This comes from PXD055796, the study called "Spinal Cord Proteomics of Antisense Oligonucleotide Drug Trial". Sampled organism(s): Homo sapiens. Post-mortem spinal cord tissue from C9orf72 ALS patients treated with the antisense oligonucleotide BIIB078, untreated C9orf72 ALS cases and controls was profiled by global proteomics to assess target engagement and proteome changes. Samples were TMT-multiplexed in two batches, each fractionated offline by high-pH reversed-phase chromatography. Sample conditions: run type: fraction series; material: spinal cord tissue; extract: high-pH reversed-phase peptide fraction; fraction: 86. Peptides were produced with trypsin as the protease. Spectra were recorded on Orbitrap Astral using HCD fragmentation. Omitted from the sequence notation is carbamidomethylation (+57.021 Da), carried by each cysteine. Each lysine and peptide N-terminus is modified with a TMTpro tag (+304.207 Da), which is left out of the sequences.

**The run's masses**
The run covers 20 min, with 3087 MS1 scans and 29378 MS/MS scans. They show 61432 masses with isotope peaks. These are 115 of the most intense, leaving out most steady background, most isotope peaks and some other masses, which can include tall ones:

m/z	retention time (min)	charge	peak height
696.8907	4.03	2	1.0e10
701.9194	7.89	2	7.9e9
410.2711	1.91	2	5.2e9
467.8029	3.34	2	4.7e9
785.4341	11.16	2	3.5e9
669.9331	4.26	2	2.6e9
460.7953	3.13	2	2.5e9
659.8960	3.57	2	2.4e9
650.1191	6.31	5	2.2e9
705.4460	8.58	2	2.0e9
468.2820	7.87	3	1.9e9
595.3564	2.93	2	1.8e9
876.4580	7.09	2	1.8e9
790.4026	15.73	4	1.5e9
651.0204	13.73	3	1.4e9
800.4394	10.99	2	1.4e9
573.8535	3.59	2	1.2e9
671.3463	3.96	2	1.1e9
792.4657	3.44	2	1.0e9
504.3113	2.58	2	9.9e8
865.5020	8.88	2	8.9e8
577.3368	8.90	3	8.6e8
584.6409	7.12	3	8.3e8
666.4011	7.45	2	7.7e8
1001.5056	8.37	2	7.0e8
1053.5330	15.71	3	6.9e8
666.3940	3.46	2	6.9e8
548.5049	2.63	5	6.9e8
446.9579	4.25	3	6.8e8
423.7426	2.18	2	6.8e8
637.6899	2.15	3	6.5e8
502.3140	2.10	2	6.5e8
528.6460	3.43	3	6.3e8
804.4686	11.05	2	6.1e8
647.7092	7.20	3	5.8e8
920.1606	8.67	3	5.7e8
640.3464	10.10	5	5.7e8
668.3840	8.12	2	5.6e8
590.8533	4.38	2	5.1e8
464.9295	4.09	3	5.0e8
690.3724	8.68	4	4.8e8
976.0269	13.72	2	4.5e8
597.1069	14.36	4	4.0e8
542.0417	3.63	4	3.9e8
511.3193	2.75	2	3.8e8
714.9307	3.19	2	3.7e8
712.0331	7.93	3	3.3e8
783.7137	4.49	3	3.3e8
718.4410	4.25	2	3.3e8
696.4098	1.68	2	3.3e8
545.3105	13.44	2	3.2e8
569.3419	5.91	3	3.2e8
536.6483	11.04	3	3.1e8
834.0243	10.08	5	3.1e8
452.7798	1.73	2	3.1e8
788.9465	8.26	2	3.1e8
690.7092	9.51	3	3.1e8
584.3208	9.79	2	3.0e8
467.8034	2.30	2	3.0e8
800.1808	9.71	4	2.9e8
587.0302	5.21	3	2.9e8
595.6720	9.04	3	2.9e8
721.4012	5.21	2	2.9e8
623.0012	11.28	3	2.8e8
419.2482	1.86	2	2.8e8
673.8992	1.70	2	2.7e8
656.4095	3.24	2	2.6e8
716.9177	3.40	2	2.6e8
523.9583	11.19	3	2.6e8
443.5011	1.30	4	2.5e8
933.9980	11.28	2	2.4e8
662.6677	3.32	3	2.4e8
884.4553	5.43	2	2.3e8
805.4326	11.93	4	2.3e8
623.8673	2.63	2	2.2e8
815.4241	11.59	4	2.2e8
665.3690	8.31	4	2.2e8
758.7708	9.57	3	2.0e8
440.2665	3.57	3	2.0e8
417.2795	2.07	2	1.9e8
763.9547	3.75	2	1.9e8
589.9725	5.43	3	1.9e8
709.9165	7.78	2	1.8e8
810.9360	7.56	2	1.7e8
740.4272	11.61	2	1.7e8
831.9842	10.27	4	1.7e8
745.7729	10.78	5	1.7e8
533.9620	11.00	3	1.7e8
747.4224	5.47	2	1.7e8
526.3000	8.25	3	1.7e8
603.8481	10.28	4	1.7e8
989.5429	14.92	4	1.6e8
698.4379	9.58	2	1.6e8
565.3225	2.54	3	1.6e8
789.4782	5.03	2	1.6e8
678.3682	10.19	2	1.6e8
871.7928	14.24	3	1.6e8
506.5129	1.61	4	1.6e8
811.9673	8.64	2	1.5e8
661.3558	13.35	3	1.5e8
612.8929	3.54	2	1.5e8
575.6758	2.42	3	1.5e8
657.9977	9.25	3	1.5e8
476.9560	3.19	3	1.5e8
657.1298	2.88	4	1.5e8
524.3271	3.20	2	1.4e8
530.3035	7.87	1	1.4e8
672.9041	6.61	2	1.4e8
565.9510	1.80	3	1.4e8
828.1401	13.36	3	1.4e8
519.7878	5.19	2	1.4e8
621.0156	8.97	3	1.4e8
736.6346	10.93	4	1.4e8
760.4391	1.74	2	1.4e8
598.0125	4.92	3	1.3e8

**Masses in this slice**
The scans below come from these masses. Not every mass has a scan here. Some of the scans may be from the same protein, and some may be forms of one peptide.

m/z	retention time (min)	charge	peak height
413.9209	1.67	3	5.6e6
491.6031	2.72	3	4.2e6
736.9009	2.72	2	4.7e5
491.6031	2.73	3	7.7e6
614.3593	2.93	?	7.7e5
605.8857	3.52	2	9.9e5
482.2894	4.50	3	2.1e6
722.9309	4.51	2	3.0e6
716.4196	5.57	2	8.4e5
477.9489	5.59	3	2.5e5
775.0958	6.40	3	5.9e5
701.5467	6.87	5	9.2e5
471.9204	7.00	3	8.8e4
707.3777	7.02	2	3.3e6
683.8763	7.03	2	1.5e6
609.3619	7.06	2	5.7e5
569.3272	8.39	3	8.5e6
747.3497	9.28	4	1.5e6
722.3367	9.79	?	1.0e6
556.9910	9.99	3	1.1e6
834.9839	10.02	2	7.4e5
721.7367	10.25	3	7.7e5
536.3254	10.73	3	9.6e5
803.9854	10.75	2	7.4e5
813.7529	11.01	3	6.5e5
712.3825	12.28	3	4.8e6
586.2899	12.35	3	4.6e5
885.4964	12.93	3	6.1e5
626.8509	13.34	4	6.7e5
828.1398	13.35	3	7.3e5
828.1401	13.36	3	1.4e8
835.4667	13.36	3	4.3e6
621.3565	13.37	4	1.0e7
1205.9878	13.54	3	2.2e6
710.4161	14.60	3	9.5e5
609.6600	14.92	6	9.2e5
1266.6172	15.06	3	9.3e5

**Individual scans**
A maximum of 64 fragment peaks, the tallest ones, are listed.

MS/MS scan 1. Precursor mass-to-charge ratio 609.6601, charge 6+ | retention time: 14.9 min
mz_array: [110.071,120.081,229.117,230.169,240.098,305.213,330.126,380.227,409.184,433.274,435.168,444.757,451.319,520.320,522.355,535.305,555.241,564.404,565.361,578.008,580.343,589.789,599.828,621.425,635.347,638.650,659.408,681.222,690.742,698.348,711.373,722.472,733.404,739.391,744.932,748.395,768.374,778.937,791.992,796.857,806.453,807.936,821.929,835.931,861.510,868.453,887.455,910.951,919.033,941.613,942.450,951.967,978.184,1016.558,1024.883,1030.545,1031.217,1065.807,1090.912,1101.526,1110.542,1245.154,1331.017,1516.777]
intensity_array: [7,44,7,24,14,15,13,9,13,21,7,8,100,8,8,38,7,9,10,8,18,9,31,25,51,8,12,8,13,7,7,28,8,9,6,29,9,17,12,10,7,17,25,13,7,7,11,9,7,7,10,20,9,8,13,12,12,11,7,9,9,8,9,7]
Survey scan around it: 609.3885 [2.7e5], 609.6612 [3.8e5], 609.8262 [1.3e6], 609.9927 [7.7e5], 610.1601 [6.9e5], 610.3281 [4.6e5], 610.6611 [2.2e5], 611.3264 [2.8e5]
Proposed sequence: QFAPIHAEAPEFMEMSVEQEILVTGIK - 99%
Source protein: ATP synthase F(1) complex subunit beta, mitochondrial (ATP5F1B, P06576)
Annotated peaks: 110.071 is imm(H) | 120.081 is imm(F) | 229.117 is internal VE | 305.213 is cleaved tag | 409.184 is internal HAEA | 433.274 is b1 | 451.319 is y1 | 535.305 is b7++ | 564.404 is y2 | 580.343 is b2 | 599.828 is b8++ | 621.425 is y3 | 635.347 is b9++ | 722.472 is y4 | 739.391 is b11-H2O++ | 748.395 is b11++ | 821.929 is b12++ | 861.510 is b5 | 887.455 is b13++ | 951.967 is b14++ | 1101.526 is b17-H2O++ | 1110.542 is b17++

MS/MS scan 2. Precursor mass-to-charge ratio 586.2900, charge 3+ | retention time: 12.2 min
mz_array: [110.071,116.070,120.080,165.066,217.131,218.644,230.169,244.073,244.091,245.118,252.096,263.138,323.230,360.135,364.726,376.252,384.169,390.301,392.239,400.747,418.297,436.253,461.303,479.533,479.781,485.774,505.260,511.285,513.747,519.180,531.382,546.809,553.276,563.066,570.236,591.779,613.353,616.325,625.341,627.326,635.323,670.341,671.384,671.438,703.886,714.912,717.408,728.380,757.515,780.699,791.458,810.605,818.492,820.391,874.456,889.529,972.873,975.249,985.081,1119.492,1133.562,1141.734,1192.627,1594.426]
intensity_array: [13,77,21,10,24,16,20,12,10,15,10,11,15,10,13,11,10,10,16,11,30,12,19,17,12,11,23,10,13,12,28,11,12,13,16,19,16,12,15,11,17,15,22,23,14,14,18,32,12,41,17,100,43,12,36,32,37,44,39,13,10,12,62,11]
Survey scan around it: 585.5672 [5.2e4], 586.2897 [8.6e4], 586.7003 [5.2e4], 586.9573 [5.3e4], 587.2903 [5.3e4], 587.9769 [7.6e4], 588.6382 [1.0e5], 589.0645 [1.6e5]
Proposed sequence: LLGTEASTCCPFP - 99%
Source protein: L-fucose kinase (FCSK, Q8N0W3)
Annotated peaks: 116.070 is y1 | 120.080 is imm(F) | 263.138 is y2 | 390.301 is a1 | 418.297 is b1 | 531.382 is b2 | 671.438 is b4-H2O | 818.492 is b5 | 889.529 is b6

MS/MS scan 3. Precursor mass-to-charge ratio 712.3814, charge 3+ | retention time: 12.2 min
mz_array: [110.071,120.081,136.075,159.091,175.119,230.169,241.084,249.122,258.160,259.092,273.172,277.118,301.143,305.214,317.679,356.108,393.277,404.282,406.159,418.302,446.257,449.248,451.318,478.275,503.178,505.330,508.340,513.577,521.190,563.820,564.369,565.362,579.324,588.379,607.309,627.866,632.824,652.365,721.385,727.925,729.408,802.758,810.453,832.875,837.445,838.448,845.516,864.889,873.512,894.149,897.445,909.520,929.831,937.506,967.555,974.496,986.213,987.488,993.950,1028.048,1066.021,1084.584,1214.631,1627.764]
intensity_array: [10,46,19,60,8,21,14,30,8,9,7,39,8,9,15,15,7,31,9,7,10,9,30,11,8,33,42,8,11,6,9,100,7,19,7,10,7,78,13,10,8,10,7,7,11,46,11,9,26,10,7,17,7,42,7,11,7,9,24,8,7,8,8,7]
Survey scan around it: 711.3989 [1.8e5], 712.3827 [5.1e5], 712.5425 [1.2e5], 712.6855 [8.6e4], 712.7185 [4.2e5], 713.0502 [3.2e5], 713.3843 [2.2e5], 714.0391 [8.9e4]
Proposed sequence: VTM(+15.99)WVFEEDIGGK - 99%
Source protein: Glycerol-3-phosphate dehydrogenase [NAD(+)], cytoplasmic (GPD1, P21695)
Annotated peaks: 120.081 is imm(F) | 159.091 is imm(W) | 241.084 is internal EE-H2O | 249.122 is internal FE-CO | 259.092 is internal EE | 277.118 is internal FE | 305.214 is cleaved tag | 404.282 is b1 | 406.159 is internal FEE | 451.318 is y1 | 505.330 is b2 | 508.340 is y2 | 521.190 is internal FEED | 565.362 is y3 | 652.365 is b3 | 810.453 is a4 | 838.448 is b4 | 873.512 is b5-CH4SO | 909.520 is a5 | 937.506 is b5 | 1084.584 is b6

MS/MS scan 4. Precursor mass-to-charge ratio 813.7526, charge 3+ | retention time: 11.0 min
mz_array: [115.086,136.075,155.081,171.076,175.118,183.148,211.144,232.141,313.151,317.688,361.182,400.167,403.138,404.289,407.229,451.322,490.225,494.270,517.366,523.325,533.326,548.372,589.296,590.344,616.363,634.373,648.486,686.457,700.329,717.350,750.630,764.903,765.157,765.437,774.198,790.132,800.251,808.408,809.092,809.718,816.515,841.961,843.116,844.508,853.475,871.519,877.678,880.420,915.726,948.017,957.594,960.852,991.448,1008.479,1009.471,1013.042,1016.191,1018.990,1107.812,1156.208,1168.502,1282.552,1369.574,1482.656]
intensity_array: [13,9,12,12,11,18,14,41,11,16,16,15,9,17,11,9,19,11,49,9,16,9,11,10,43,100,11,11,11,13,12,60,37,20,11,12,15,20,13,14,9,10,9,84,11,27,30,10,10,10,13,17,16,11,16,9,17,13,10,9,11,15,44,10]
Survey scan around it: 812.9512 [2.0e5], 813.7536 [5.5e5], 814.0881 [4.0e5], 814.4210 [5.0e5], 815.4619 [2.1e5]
Proposed sequence: DLTPLILSNCQYQVEEGR - 99%
Source protein: E3 ubiquitin-protein ligase RNF213 (RNF213, Q63HN8)
Annotated peaks: 136.075 is imm(Y) | 175.118 is y1 | 183.148 is internal PL-CO | 211.144 is internal PL | 232.141 is y2 | 361.182 is y3 | 403.138 is internal NCQ | 490.225 is y4 | 533.326 is b2 | 589.296 is y5 | 616.363 is b3-H2O | 634.373 is b3 | 700.329 is y6-NH3 | 717.350 is y6 | 816.515 is a5 | 844.508 is b5 | 880.420 is y7 | 957.594 is b6 | 991.448 is y8-NH3 | 1008.479 is y8 | 1168.502 is y9 | 1282.552 is y10 | 1369.574 is y11 | 1482.656 is y12

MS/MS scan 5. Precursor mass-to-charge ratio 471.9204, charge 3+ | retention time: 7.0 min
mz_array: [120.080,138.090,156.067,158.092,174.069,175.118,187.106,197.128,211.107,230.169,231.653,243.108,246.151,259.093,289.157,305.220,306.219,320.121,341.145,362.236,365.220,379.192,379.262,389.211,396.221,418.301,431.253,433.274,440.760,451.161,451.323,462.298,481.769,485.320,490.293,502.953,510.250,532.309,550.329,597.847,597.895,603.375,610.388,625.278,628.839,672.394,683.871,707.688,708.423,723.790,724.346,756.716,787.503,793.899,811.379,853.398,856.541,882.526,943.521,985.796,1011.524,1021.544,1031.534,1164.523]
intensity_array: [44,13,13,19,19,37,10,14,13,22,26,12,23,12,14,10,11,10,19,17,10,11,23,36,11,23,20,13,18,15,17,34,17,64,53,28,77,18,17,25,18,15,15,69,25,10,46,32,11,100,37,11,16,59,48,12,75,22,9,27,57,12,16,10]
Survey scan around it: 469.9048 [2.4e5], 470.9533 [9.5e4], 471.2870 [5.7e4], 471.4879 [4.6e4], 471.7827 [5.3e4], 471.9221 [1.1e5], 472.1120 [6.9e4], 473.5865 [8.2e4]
Proposed sequence: GQISVDGFMR - 99%
Source protein: 1-phosphatidylinositol 4,5-bisphosphate phosphodiesterase beta-1 (PLCB1, Q9NQ66)
Annotated peaks: 120.080 is imm(F) | 158.092 is y1-NH3 | 175.118 is y1 | 362.236 is b1 | 451.161 is internal DGFM | 462.298 is a2 | 490.293 is b2 | 510.250 is y4 | 603.375 is b3 | 625.278 is y5 | 672.394 is b4-H2O | 724.346 is y6 | 811.379 is y7 | 943.521 is b7-H2O

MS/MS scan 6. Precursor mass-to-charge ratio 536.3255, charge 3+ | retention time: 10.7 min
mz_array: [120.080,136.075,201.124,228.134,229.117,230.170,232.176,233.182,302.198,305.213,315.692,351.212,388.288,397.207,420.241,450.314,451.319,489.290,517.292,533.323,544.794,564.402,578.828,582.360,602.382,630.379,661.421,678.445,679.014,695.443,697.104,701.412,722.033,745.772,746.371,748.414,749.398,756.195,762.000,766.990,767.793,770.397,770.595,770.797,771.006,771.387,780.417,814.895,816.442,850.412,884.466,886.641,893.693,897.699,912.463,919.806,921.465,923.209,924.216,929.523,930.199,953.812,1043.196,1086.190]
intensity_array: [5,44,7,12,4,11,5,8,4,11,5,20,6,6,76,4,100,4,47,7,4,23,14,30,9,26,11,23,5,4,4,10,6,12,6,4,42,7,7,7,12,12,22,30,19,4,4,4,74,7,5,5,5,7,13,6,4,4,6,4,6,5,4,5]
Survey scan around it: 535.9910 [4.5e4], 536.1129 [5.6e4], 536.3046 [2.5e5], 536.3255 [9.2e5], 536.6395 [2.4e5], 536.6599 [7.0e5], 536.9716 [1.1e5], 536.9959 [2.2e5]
Proposed sequence: DPLADLNIK - 99%
Source protein: Clathrin coat assembly protein AP180 (SNAP91, O60641)
Annotated peaks: 201.124 is internal DL-CO | 228.134 is internal LN | 229.117 is internal DL | 305.213 is cleaved tag | 397.207 is internal PLAD | 420.241 is b1 | 451.319 is y1 | 517.292 is b2 | 564.402 is y2 | 602.382 is a3 | 630.379 is b3 | 661.421 is y3-NH3 | 678.445 is y3 | 701.412 is b4 | 816.442 is b5 | 929.523 is b6

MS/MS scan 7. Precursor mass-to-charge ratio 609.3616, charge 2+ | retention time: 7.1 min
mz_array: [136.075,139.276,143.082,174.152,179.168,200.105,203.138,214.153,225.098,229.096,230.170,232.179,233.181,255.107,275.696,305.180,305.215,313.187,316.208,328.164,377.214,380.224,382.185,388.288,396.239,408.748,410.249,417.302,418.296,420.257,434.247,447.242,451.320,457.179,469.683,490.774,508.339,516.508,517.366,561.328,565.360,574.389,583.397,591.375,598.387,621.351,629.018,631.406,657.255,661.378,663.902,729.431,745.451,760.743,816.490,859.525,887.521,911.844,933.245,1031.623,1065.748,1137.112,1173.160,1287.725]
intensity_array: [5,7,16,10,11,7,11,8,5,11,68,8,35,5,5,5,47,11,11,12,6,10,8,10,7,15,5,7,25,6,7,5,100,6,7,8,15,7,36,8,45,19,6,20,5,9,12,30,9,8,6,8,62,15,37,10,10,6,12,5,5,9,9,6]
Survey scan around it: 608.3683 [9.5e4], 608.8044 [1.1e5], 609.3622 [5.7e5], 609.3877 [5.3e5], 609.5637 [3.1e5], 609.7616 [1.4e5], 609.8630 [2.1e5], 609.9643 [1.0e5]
Proposed sequence: IVGGNAAQLA - 99%
Source protein: Glycerol-3-phosphate dehydrogenase [NAD(+)], cytoplasmic (GPD1, P21695)
Annotated peaks: 203.138 is y2 | 305.215 is cleaved tag | 313.187 is y3-H2O | 418.296 is b1 | 517.366 is b2 | 574.389 is b3 | 631.406 is b4 | 745.451 is b5 | 816.490 is b6 | 859.525 is a7 | 887.521 is b7

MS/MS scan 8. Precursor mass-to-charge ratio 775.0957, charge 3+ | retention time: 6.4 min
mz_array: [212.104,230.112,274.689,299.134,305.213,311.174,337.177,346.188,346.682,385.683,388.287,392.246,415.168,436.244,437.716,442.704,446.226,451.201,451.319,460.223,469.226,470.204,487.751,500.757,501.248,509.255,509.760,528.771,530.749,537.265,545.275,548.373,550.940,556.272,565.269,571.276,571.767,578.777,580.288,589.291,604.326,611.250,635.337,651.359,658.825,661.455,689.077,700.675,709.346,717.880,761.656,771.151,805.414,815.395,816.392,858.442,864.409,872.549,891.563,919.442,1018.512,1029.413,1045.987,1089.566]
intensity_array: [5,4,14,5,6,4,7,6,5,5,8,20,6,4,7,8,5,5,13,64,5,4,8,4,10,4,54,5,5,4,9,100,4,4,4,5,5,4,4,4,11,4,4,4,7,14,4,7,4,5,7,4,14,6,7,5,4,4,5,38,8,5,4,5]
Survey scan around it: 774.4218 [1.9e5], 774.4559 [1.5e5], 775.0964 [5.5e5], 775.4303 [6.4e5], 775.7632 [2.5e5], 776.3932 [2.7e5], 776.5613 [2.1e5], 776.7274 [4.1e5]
Proposed sequence: SPDSNNVASSAVGTALPK - 99%
Source protein: Probable E3 ubiquitin-protein ligase HECTD4 (HECTD4, Q9Y4D8)
Annotated peaks: 212.104 is internal GTA-H2O | 230.112 is internal GTA | 274.689 is y2++ | 305.213 is cleaved tag | 392.246 is b1 | 451.319 is y1 | 548.373 is y2 | 604.326 is b3 | 661.455 is y3 | 872.549 is y6-H2O | 919.442 is b6 | 1018.512 is b7

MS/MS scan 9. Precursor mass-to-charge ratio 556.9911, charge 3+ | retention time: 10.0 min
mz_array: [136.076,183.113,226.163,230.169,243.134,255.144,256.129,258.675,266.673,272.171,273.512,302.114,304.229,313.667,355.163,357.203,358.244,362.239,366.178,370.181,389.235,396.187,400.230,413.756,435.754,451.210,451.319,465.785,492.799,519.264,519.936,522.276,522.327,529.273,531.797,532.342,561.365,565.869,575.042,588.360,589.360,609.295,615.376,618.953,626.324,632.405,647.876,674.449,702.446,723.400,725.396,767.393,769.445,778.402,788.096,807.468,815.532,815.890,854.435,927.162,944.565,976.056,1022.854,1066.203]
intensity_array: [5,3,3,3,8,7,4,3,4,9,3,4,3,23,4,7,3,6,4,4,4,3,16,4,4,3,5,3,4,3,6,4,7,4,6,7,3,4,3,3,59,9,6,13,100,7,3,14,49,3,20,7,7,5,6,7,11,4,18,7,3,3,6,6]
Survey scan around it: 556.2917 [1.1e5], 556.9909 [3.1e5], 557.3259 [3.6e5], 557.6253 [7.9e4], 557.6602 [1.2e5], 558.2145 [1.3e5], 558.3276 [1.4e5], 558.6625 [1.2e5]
Proposed sequence: GLGGLLEVPEQPR - 99%
Source protein: WD repeat-containing protein 81 (WDR81, Q562E7)
Annotated peaks: 243.134 is internal LE | 255.144 is y2-NH3 | 272.171 is y2 | 313.667 is y5++ | 355.163 is internal PEQ | 362.239 is b1 | 400.230 is y3 | 529.273 is y4 | 531.797 is y9-H2O++ | 532.342 is b3 | 561.365 is a4 | 589.360 is b4 | 609.295 is y5-NH3 | 626.324 is y5 | 674.449 is a5 | 702.446 is b5 | 725.396 is y6 | 815.532 is b6 | 854.435 is y7 | 944.565 is b7

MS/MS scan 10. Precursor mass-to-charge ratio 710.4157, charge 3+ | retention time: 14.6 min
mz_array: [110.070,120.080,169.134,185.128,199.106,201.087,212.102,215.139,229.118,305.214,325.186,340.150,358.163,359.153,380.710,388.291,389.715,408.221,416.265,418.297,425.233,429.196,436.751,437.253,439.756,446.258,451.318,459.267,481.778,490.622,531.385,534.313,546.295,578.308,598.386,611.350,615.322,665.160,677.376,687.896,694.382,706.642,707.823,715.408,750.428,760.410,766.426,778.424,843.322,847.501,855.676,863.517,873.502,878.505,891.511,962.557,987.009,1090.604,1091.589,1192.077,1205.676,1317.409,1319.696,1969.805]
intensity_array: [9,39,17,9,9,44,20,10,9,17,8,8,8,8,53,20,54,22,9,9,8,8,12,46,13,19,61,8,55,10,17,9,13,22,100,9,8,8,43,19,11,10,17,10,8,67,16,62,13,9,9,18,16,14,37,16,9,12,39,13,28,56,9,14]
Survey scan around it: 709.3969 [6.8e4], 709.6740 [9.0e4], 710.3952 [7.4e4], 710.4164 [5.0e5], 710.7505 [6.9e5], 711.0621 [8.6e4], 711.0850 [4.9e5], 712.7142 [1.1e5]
Proposed sequence: SGEVTLAEIDVIFK - 99%
Source protein: E3 ubiquitin-protein ligase RNF213 (RNF213, Q63HN8)
Annotated peaks: 120.080 is imm(F) | 305.214 is cleaved tag | 429.196 is internal AEID | 451.318 is y1 | 578.308 is b3 | 598.386 is y2 | 611.350 is y8-NH3++ | 677.376 is b4 | 750.428 is a5 | 760.410 is b5-H2O | 778.424 is b5 | 863.517 is a6 | 873.502 is b6-H2O | 891.511 is b6 | 1091.589 is b8 | 1319.696 is b10

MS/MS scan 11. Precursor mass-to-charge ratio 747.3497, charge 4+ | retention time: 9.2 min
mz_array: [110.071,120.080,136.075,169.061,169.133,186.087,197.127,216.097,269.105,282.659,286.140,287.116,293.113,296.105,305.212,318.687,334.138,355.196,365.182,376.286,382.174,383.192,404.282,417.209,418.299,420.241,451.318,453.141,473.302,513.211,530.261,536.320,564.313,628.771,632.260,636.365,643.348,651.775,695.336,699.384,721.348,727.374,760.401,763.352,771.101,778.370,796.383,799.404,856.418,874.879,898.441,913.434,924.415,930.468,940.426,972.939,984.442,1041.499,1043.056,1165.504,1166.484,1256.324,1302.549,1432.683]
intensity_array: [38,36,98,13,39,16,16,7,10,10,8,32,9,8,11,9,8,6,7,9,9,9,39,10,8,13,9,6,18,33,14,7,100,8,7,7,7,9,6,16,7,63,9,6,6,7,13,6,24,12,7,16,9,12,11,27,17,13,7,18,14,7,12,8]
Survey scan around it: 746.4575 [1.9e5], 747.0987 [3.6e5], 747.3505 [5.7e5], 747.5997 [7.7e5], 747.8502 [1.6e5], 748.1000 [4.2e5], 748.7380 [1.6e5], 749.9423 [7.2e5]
Proposed sequence: VCYEGQPVGEFIHCLQNHPEHM at M+1 - 99%
Source protein: Glycerol-3-phosphate dehydrogenase [NAD(+)], cytoplasmic (GPD1, P21695)
Annotated peaks: 110.071 is imm(H) | 120.080 is imm(F) | 136.075 is imm(Y) | 169.133 is internal PV-CO | 186.087 is internal GQ | 197.127 is internal PV | 269.105 is y2-H2O | 286.140 is internal VGE | 287.116 is y2 | 293.113 is internal YE | 305.212 is cleaved tag | 334.138 is internal GEF | 376.286 is a1 | 383.192 is internal PVGE | 404.282 is b1 | 453.141 is internal CYE | 513.211 is y4 | 530.261 is internal PVGEF | 536.320 is a2 | 564.313 is b2 | 632.260 is y5-H2O | 643.348 is internal PVGEFI | 651.775 is y10++ | 699.384 is a3 | 727.374 is b3 | 856.418 is b4 | 874.879 is y14++ | 913.434 is b5 | 924.415 is y15++ | 972.939 is y16++ | 1041.499 is b6 | 1302.549 is y10

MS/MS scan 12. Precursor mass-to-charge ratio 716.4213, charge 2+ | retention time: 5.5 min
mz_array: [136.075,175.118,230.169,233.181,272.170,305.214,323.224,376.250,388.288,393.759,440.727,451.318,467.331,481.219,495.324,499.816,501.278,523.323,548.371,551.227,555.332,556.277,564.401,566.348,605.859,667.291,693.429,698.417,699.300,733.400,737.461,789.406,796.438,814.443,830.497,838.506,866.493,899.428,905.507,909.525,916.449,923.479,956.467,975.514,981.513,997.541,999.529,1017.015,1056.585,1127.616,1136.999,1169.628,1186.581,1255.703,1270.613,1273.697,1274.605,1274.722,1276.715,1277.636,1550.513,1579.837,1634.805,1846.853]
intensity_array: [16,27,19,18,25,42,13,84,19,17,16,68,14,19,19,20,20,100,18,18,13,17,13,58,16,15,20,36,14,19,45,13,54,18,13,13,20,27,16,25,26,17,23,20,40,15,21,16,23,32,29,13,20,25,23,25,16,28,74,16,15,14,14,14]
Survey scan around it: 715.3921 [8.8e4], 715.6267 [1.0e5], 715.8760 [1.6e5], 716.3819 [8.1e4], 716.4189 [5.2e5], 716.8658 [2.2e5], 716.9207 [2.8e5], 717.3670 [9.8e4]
Proposed sequence: AFITEDK - 99%
Source protein: E3 ubiquitin-protein ligase RNF213 (RNF213, Q63HN8)
Annotated peaks: 305.214 is cleaved tag | 376.250 is b1 | 451.318 is y1 | 495.324 is a2 | 523.323 is b2 | 566.348 is y2 | 737.461 is b4 | 796.438 is y4 | 866.493 is b5 | 909.525 is y5 | 981.513 is b6 | 1056.585 is y6

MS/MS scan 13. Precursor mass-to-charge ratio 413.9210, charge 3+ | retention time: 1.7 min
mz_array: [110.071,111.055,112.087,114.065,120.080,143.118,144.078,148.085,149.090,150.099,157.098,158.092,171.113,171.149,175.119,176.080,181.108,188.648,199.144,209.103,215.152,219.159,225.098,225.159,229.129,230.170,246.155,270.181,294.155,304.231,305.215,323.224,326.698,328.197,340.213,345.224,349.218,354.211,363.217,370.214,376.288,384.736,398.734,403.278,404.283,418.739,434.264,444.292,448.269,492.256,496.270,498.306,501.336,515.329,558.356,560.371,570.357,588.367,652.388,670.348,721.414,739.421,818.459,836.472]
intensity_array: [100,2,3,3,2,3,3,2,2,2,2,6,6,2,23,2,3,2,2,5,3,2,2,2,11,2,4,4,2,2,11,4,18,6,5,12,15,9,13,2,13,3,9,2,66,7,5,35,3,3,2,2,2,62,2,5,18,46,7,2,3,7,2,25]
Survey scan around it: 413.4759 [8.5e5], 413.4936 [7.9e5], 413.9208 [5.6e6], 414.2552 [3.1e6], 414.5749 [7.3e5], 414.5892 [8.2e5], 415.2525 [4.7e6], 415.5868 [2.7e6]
Proposed sequence: VPSHAVVAR - 99%
Source protein: Lactotransferrin (LTF, P02788)
Annotated peaks: 110.071 is imm(H) | 112.087 is imm(R-NH3) | 143.118 is internal AV-CO | 158.092 is y1-NH3 | 171.113 is internal AV | 171.149 is internal VV-CO | 175.119 is y1 | 181.108 is internal HA-CO | 199.144 is internal VV | 209.103 is internal HA | 225.098 is internal SH | 229.129 is y2-NH3 | 246.155 is y2 | 270.181 is internal AVV | 305.215 is cleaved tag | 326.698 is y6++ | 328.197 is y3-NH3 | 345.224 is y3 | 354.211 is b4-H2O++ | 363.217 is b4++ | 370.214 is y7++ | 376.288 is a1 | 398.734 is b5++ | 404.283 is b1 | 418.739 is y8++ | 444.292 is y4 | 448.269 is b6++ | 492.256 is internal PSHAV | 498.306 is y5-NH3 | 501.336 is b2 | 515.329 is y5 | 560.371 is a3 | 570.357 is b3-H2O | 588.367 is b3 | 652.388 is y6 | 721.414 is y7-H2O | 739.421 is y7 | 818.459 is y8-H2O | 836.472 is y8

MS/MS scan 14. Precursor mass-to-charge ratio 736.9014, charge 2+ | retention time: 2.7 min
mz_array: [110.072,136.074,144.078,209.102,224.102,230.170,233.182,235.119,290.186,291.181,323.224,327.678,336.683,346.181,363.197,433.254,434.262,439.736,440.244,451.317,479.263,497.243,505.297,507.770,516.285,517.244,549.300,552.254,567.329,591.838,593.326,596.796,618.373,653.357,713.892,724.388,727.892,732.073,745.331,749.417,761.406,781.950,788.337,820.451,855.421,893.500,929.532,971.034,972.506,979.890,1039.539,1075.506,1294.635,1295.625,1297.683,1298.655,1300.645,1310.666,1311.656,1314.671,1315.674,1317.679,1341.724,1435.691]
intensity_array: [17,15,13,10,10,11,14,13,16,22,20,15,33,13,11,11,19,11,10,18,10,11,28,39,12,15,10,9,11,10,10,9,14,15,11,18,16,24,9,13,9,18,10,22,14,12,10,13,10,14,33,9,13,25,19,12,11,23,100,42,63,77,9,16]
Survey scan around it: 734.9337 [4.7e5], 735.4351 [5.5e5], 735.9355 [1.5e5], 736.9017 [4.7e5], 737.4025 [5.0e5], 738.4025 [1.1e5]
Proposed sequence: EALMAHGLGNR - 99%
Source protein: Delta-aminolevulinic acid dehydratase (ALAD, P13716)
Annotated peaks: 110.072 is imm(H) | 346.181 is y3 | 434.262 is b1 | 479.263 is b6++ | 505.297 is b2 | 507.770 is b7++ | 516.285 is y5 | 618.373 is b3 | 653.357 is y6 | 724.388 is y7 | 727.892 is prec-H2O++ | 749.417 is b4 | 820.451 is b5 | 855.421 is y8 | 1039.539 is y10

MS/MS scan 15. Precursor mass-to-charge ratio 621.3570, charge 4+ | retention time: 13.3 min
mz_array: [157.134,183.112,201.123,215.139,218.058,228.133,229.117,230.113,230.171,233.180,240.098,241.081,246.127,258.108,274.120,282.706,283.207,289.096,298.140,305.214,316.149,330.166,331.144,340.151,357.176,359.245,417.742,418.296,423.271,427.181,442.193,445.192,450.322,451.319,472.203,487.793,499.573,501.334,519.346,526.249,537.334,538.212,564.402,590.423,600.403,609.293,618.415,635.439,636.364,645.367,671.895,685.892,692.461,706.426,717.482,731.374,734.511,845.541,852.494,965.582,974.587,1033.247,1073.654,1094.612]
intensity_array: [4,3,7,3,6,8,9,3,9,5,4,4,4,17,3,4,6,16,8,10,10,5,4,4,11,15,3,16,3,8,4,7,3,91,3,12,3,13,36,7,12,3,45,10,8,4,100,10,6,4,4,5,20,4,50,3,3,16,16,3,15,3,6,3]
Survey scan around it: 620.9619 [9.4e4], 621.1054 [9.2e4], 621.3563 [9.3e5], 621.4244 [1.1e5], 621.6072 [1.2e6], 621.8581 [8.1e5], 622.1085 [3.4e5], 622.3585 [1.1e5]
Proposed sequence: ITVVQEVDTVEICGALK - 99%
Source protein: Glycerol-3-phosphate dehydrogenase [NAD(+)], cytoplasmic (GPD1, P21695)
Annotated peaks: 183.112 is internal TV-H2O | 201.123 is internal TV | 218.058 is internal CG | 228.133 is internal VQ | 229.117 is internal EV | 230.113 is internal QE-CO | 240.098 is internal QE-H2O | 246.127 is internal IC-CO | 258.108 is internal QE | 274.120 is internal IC | 282.706 is y2++ | 289.096 is internal CGA | 298.140 is internal VDT-H2O | 305.214 is cleaved tag | 316.149 is internal VDT | 330.166 is internal TVE | 331.144 is internal ICG | 357.176 is internal VQE | 418.296 is b1 | 445.192 is internal EVDT | 451.319 is y1 | 472.203 is internal QEVD | 501.334 is b2-H2O | 519.346 is b2 | 564.402 is y2 | 590.423 is a3 | 600.403 is b3-H2O | 618.415 is b3 | 635.439 is y3 | 692.461 is y4 | 717.482 is b4 | 845.541 is b5 | 852.494 is y5 | 965.582 is y6 | 974.587 is b6 | 1073.654 is b7 | 1094.612 is y7

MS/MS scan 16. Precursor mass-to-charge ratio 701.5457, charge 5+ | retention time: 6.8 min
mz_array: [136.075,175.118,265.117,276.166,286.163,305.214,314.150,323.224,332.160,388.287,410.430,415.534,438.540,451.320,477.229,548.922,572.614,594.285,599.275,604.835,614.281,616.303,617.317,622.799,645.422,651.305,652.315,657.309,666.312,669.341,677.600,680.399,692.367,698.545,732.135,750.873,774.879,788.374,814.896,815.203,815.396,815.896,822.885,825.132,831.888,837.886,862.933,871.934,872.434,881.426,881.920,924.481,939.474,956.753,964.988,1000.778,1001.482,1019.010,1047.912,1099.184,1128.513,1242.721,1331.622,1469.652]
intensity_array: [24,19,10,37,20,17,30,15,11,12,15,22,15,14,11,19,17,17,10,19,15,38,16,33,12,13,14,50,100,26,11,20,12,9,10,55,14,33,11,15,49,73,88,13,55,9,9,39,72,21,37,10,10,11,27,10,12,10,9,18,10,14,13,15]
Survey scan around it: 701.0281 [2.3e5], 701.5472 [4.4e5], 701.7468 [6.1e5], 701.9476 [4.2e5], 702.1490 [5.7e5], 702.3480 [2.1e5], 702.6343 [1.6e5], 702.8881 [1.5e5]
Proposed sequence: RDHCQWGSPFSVIEYECKPNETR - 99%
Source protein: CB1 cannabinoid receptor-interacting protein 1 (CNRIP1, Q96F85)
Annotated peaks: 136.075 is imm(Y) | 175.118 is y1 | 276.166 is y2 | 305.214 is cleaved tag | 314.150 is internal SPF-H2O | 332.160 is internal SPF | 415.534 is b7+++ | 594.285 is b6++ | 599.275 is y5-NH3 | 614.281 is b7-NH3++ | 616.303 is y5 | 622.799 is b7++ | 657.309 is b8-H2O++ | 666.312 is b8++ | 669.341 is y8++ | 750.873 is y9++ | 788.374 is b10++ | 815.396 is y10++ | 815.896 is y10++ 13C | 822.885 is b11-H2O++ | 831.888 is b11++ | 862.933 is y11-H2O++ | 871.934 is y11++ | 872.434 is y11++ 13C | 881.426 is b12++ | 881.920 is b12++ 13C | 964.988 is y13++ | 1001.482 is b5 | 1331.622 is b8

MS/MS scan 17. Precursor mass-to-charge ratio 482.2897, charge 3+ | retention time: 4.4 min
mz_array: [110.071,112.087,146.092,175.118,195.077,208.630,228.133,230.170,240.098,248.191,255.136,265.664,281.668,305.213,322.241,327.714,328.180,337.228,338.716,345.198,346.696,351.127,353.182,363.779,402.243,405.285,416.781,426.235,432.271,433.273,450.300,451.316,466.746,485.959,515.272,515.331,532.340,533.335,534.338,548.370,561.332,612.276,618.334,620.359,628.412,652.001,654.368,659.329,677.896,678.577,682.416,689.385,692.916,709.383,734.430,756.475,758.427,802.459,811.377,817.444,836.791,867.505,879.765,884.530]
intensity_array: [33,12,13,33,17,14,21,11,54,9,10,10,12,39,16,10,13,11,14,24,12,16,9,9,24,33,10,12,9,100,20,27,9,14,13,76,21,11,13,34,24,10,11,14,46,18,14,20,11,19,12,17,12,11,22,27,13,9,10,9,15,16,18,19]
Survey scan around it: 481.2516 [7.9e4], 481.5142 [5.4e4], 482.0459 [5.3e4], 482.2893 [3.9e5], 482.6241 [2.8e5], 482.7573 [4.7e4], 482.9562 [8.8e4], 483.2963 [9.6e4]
Proposed sequence: QQQQLLNLR - 99%
Source protein: 1-phosphatidylinositol 4,5-bisphosphate phosphodiesterase beta-1 (PLCB1, Q9NQ66)
Annotated peaks: 112.087 is imm(R-NH3) | 175.118 is y1 | 305.213 is cleaved tag | 402.243 is y3 | 405.285 is a1 | 433.273 is b1 | 515.331 is y4 | 533.335 is a2 | 561.332 is b2 | 628.412 is y5 | 689.385 is b3 | 756.475 is y6 | 817.444 is b4 | 867.505 is y7-NH3 | 884.530 is y7

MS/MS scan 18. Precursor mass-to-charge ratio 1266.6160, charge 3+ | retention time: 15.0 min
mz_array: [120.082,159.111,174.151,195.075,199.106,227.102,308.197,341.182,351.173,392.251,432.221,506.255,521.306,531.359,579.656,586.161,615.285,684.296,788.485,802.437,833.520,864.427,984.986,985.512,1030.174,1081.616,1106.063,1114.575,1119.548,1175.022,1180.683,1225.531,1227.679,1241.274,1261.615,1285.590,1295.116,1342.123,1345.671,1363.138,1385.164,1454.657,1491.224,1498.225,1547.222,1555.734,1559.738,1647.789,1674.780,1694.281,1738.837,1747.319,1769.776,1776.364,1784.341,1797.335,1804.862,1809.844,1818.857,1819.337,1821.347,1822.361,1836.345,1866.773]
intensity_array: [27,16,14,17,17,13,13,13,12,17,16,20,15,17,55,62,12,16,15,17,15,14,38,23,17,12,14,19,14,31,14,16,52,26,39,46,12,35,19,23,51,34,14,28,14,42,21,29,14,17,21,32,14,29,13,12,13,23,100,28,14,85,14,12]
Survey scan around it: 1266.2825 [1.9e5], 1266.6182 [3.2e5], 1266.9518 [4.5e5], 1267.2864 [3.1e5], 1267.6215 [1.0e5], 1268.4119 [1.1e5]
Proposed sequence: SGPAANPEWMRPFSYLECGDLAAGVEALAQER at M+1 - 90%
Source protein: L-fucose kinase (FCSK, Q8N0W3)
Annotated peaks: 120.082 is imm(F) | 392.251 is b1 | 432.221 is y3 | 802.437 is b6 | 864.427 is b13-H2O++ | 1114.575 is y11 | 1119.548 is b17++ | 1227.679 is y12 | 1285.590 is b20++ | 1342.123 is b21++ | 1345.671 is b10 | 1385.164 is y24++ | 1491.224 is b25++ | 1498.225 is y26++ | 1547.222 is b26-NH3++ | 1555.734 is b26++ | 1559.738 is y15 | 1647.789 is b28++ | 1674.780 is y30++ | 1694.281 is y31-H2O++ | 1738.837 is b30-NH3++ | 1747.319 is b30++

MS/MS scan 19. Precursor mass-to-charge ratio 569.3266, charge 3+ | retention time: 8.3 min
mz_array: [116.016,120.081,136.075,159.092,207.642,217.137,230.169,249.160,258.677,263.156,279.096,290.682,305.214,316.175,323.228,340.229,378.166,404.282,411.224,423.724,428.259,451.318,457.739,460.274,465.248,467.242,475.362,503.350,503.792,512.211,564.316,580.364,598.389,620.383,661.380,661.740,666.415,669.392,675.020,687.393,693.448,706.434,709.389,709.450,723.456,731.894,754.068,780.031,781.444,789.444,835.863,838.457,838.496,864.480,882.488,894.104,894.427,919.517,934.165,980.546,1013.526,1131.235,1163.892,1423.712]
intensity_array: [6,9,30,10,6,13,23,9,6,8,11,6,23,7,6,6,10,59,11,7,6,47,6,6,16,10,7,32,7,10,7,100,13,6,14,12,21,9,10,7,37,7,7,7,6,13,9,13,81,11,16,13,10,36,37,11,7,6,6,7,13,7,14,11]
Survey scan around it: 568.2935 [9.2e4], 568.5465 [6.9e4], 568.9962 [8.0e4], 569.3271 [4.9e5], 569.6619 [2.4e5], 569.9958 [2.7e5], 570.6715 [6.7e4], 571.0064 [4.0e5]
Proposed sequence: VVYDTMIEK - 99%
Source protein: Receptor-type tyrosine-protein phosphatase zeta (PTPRZ1, P23471)
Annotated peaks: 136.075 is imm(Y) | 279.096 is internal YD | 290.682 is y2++ | 305.214 is cleaved tag | 378.166 is internal VYD | 404.282 is b1 | 451.318 is y1 | 475.362 is a2 | 503.350 is b2 | 580.364 is y2 | 666.415 is b3 | 693.448 is y3 | 781.444 is b4 | 864.480 is b5-H2O | 882.488 is b5 | 1013.526 is b6

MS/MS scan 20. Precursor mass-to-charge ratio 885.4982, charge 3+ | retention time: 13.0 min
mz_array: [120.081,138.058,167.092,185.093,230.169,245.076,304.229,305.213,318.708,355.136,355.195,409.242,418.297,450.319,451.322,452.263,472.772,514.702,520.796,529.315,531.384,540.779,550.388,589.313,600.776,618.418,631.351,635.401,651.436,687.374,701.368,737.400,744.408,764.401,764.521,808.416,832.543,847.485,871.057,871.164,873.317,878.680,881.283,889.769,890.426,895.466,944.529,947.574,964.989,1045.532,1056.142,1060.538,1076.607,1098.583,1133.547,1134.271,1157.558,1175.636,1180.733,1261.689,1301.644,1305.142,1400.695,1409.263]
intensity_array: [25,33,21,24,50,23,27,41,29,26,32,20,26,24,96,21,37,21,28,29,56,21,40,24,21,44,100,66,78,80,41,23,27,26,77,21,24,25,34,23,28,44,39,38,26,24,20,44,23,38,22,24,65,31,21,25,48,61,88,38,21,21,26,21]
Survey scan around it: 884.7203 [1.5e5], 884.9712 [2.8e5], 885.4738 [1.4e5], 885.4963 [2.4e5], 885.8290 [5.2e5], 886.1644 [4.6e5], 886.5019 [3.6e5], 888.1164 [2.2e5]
Proposed sequence: LISLTDENALSGNEELTVK - 99%
Source protein: Endoplasmin (HSP90B1, P14625)
Annotated peaks: 305.213 is cleaved tag | 418.297 is b1 | 451.322 is y1 | 531.384 is b2 | 550.388 is y2 | 618.418 is b3 | 651.436 is y3 | 764.521 is y4 | 832.543 is b5 | 947.574 is b6 | 1076.607 is b7 | 1175.636 is y8-H2O | 1261.689 is b9

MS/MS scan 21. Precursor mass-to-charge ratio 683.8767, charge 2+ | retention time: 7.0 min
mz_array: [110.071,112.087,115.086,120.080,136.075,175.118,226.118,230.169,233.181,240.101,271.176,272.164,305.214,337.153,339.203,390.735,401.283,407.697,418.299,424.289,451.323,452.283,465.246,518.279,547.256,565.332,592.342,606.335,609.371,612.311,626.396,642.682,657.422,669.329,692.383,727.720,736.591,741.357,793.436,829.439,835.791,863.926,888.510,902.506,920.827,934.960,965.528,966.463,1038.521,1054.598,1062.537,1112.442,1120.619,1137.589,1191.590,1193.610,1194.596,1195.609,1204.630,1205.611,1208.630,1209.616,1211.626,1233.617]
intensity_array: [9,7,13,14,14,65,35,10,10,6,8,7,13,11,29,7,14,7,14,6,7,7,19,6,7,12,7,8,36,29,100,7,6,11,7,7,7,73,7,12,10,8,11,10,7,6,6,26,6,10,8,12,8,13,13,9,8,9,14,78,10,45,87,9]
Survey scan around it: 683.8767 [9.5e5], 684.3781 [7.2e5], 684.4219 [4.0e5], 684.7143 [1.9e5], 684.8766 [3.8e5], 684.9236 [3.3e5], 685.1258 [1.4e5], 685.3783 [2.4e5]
Proposed sequence: CFEPQLLR - 95%
Source protein: Coagulation factor XII (F12, P00748)
Annotated peaks: 112.087 is imm(R-NH3) | 120.080 is imm(F) | 175.118 is y1 | 271.176 is y2-NH3 | 305.214 is cleaved tag | 339.203 is internal PQL | 401.283 is y3 | 452.283 is internal PQLL | 465.246 is b1 | 609.371 is y5-NH3 | 612.311 is b2 | 626.396 is y5 | 741.357 is b3 | 902.506 is y7 | 966.463 is b5

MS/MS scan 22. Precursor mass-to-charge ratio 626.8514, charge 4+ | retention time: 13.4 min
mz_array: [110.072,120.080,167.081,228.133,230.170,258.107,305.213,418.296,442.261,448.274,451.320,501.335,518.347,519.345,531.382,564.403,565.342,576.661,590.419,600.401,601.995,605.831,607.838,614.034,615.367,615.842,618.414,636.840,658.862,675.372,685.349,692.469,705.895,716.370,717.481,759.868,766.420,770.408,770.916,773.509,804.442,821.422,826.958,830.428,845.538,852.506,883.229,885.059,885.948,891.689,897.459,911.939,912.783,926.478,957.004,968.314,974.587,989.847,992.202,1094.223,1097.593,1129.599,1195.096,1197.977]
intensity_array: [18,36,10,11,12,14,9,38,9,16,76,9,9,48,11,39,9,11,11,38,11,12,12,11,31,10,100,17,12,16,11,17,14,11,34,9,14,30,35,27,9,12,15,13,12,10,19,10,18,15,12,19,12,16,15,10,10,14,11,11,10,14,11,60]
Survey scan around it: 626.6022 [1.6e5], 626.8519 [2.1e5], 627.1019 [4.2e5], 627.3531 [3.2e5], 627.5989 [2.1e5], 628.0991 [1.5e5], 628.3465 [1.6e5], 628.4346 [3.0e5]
Against scan 15, the neutral mass is about 21.98 Da heavier. The peaks in common include that scan's b3, b4, b5, b6, y1, y2, y4 and y5.
Proposed sequence: ITVVQEVDTVEICGALK + a sodium ion in place of a proton (+21.982 Da) (site open) - 90%
Source protein: Glycerol-3-phosphate dehydrogenase [NAD(+)], cytoplasmic (GPD1, P21695)
Annotated peaks: 228.133 is internal VQ | 258.107 is internal QE | 305.213 is cleaved tag | 418.296 is b1 | 451.320 is y1 | 501.335 is b2-H2O | 519.345 is b2 | 564.403 is y2 | 590.419 is a3 | 600.401 is b3-H2O | 618.414 is b3 | 692.469 is y4 | 716.370 is y10++ | 717.481 is b4 | 821.422 is y12-H2O++ | 830.428 is y12++ | 845.538 is b5 | 852.506 is y5 | 885.948 is y13-NH3++ | 974.587 is b6

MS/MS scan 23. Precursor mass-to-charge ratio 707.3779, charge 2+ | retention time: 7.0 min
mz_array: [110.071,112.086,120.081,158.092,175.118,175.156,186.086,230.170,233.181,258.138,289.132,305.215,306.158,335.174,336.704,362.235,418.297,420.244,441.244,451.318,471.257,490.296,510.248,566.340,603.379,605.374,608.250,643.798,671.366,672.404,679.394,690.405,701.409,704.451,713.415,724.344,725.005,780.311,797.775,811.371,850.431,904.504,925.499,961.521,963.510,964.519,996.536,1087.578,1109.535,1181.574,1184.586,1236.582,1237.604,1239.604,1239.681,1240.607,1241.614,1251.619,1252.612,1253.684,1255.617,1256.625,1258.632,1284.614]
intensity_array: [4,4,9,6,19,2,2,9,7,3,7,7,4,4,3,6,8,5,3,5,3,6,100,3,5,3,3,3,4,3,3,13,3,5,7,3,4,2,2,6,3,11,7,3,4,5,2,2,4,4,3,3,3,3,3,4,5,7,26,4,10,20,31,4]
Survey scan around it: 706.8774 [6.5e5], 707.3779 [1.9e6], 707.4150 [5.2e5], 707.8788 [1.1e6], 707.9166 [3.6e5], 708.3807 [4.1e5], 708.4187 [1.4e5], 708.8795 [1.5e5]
The same neutral mass as scan 5, at another charge and at about the same time. The peaks in common include that scan's b1, b2, b3, y1, y4, y6 and y7.
Proposed sequence: GQISVDGFMR - 99%
Source protein: 1-phosphatidylinositol 4,5-bisphosphate phosphodiesterase beta-1 (PLCB1, Q9NQ66)
Annotated peaks: 112.086 is imm(R-NH3) | 120.081 is imm(F) | 158.092 is y1-NH3 | 175.118 is y1 | 289.132 is y2-NH3 | 305.215 is cleaved tag | 306.158 is y2 | 362.235 is b1 | 490.296 is b2 | 510.248 is y4 | 603.379 is b3 | 608.250 is y5-NH3 | 672.404 is b4-H2O | 690.405 is b4 | 724.344 is y6 | 811.371 is y7 | 904.504 is b6 | 961.521 is b7

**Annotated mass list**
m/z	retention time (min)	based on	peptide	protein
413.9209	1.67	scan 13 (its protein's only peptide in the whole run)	VPSHAVVAR	LTF (rests on one peptide)
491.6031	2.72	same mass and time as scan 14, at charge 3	EALMAHGLGNR	ALAD
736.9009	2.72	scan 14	EALMAHGLGNR	ALAD
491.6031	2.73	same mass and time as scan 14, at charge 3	EALMAHGLGNR	ALAD
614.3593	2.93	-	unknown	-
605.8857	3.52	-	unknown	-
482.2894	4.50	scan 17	QQQQLLNLR	PLCB1
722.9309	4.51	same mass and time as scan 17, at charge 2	QQQQLLNLR	PLCB1
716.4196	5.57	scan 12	AFITEDK	RNF213
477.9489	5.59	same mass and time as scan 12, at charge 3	AFITEDK	RNF213
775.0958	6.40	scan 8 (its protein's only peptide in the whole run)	SPDSNNVASSAVGTALPK	HECTD4 (rests on one peptide)
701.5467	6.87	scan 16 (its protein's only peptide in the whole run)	RDHCQWGSPFSVIEYECKPNETR	CNRIP1 (rests on one peptide)
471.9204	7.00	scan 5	GQISVDGFMR	PLCB1
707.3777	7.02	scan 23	GQISVDGFMR	PLCB1
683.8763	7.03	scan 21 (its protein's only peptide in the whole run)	CFEPQLLR	F12 (rests on one peptide)
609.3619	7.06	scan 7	IVGGNAAQLA	GPD1
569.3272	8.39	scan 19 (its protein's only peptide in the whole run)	VVYDTMIEK	PTPRZ1 (rests on one peptide)
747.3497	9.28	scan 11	VCYEGQPVGEFIHCLQNHPEHM at M+1	GPD1
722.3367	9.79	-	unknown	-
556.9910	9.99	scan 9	GLGGLLEVPEQPR	WDR81
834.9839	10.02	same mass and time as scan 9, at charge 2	GLGGLLEVPEQPR	WDR81
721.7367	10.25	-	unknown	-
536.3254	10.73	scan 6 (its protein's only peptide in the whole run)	DPLADLNIK	SNAP91 (rests on one peptide)
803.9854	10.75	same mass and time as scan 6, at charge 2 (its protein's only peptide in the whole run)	DPLADLNIK	SNAP91 (rests on one peptide)
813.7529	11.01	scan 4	DLTPLILSNCQYQVEEGR	RNF213
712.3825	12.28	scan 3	VTM(+15.99)WVFEEDIGGK	GPD1
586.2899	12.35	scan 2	LLGTEASTCCPFP	FCSK
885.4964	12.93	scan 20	LISLTDENALSGNEELTVK	HSP90B1
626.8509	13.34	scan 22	ITVVQEVDTVEICGALK, carrying a sodium ion in place of a proton (+21.982 Da) at an undetermined site	GPD1
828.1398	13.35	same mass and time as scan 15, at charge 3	ITVVQEVDTVEICGALK	GPD1
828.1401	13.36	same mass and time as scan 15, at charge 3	ITVVQEVDTVEICGALK	GPD1
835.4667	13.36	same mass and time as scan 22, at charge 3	ITVVQEVDTVEICGALK, carrying a sodium ion in place of a proton (+21.982 Da) at an undetermined site	GPD1
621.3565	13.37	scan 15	ITVVQEVDTVEICGALK	GPD1
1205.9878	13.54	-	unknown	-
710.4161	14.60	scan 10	SGEVTLAEIDVIFK	RNF213
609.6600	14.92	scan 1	QFAPIHAEAPEFMEMSVEQEILVTGIK	ATP5F1B
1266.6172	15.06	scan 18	SGPAANPEWMRPFSYLECGDLAAGVEALAQER at M+1	FCSK

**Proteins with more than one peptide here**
- Scans 2 and 18: 2 peptides of L-fucose kinase (FCSK, Q8N0W3). These scans cover residues 626-657 and 1072-1084 of its 1084 residues.
- Scans 3, 7, 11, 15 and 22: 4 peptides of Glycerol-3-phosphate dehydrogenase [NAD(+)], cytoplasmic (GPD1, P21695). These scans cover residues 21-30, 36-48, 188-204 and 328-349 of its 349 residues.
- Scans 4, 10 and 12: 3 peptides of E3 ubiquitin-protein ligase RNF213 (RNF213, Q63HN8). These scans cover residues 1295-1308, 4161-4167 and 4928-4945 of its 5207 residues.
- Scans 5, 17 and 23: 2 peptides of 1-phosphatidylinositol 4,5-bisphosphate phosphodiesterase beta-1 (PLCB1, Q9NQ66). These scans cover residues 288-297 and 1012-1020 of its 1216 residues.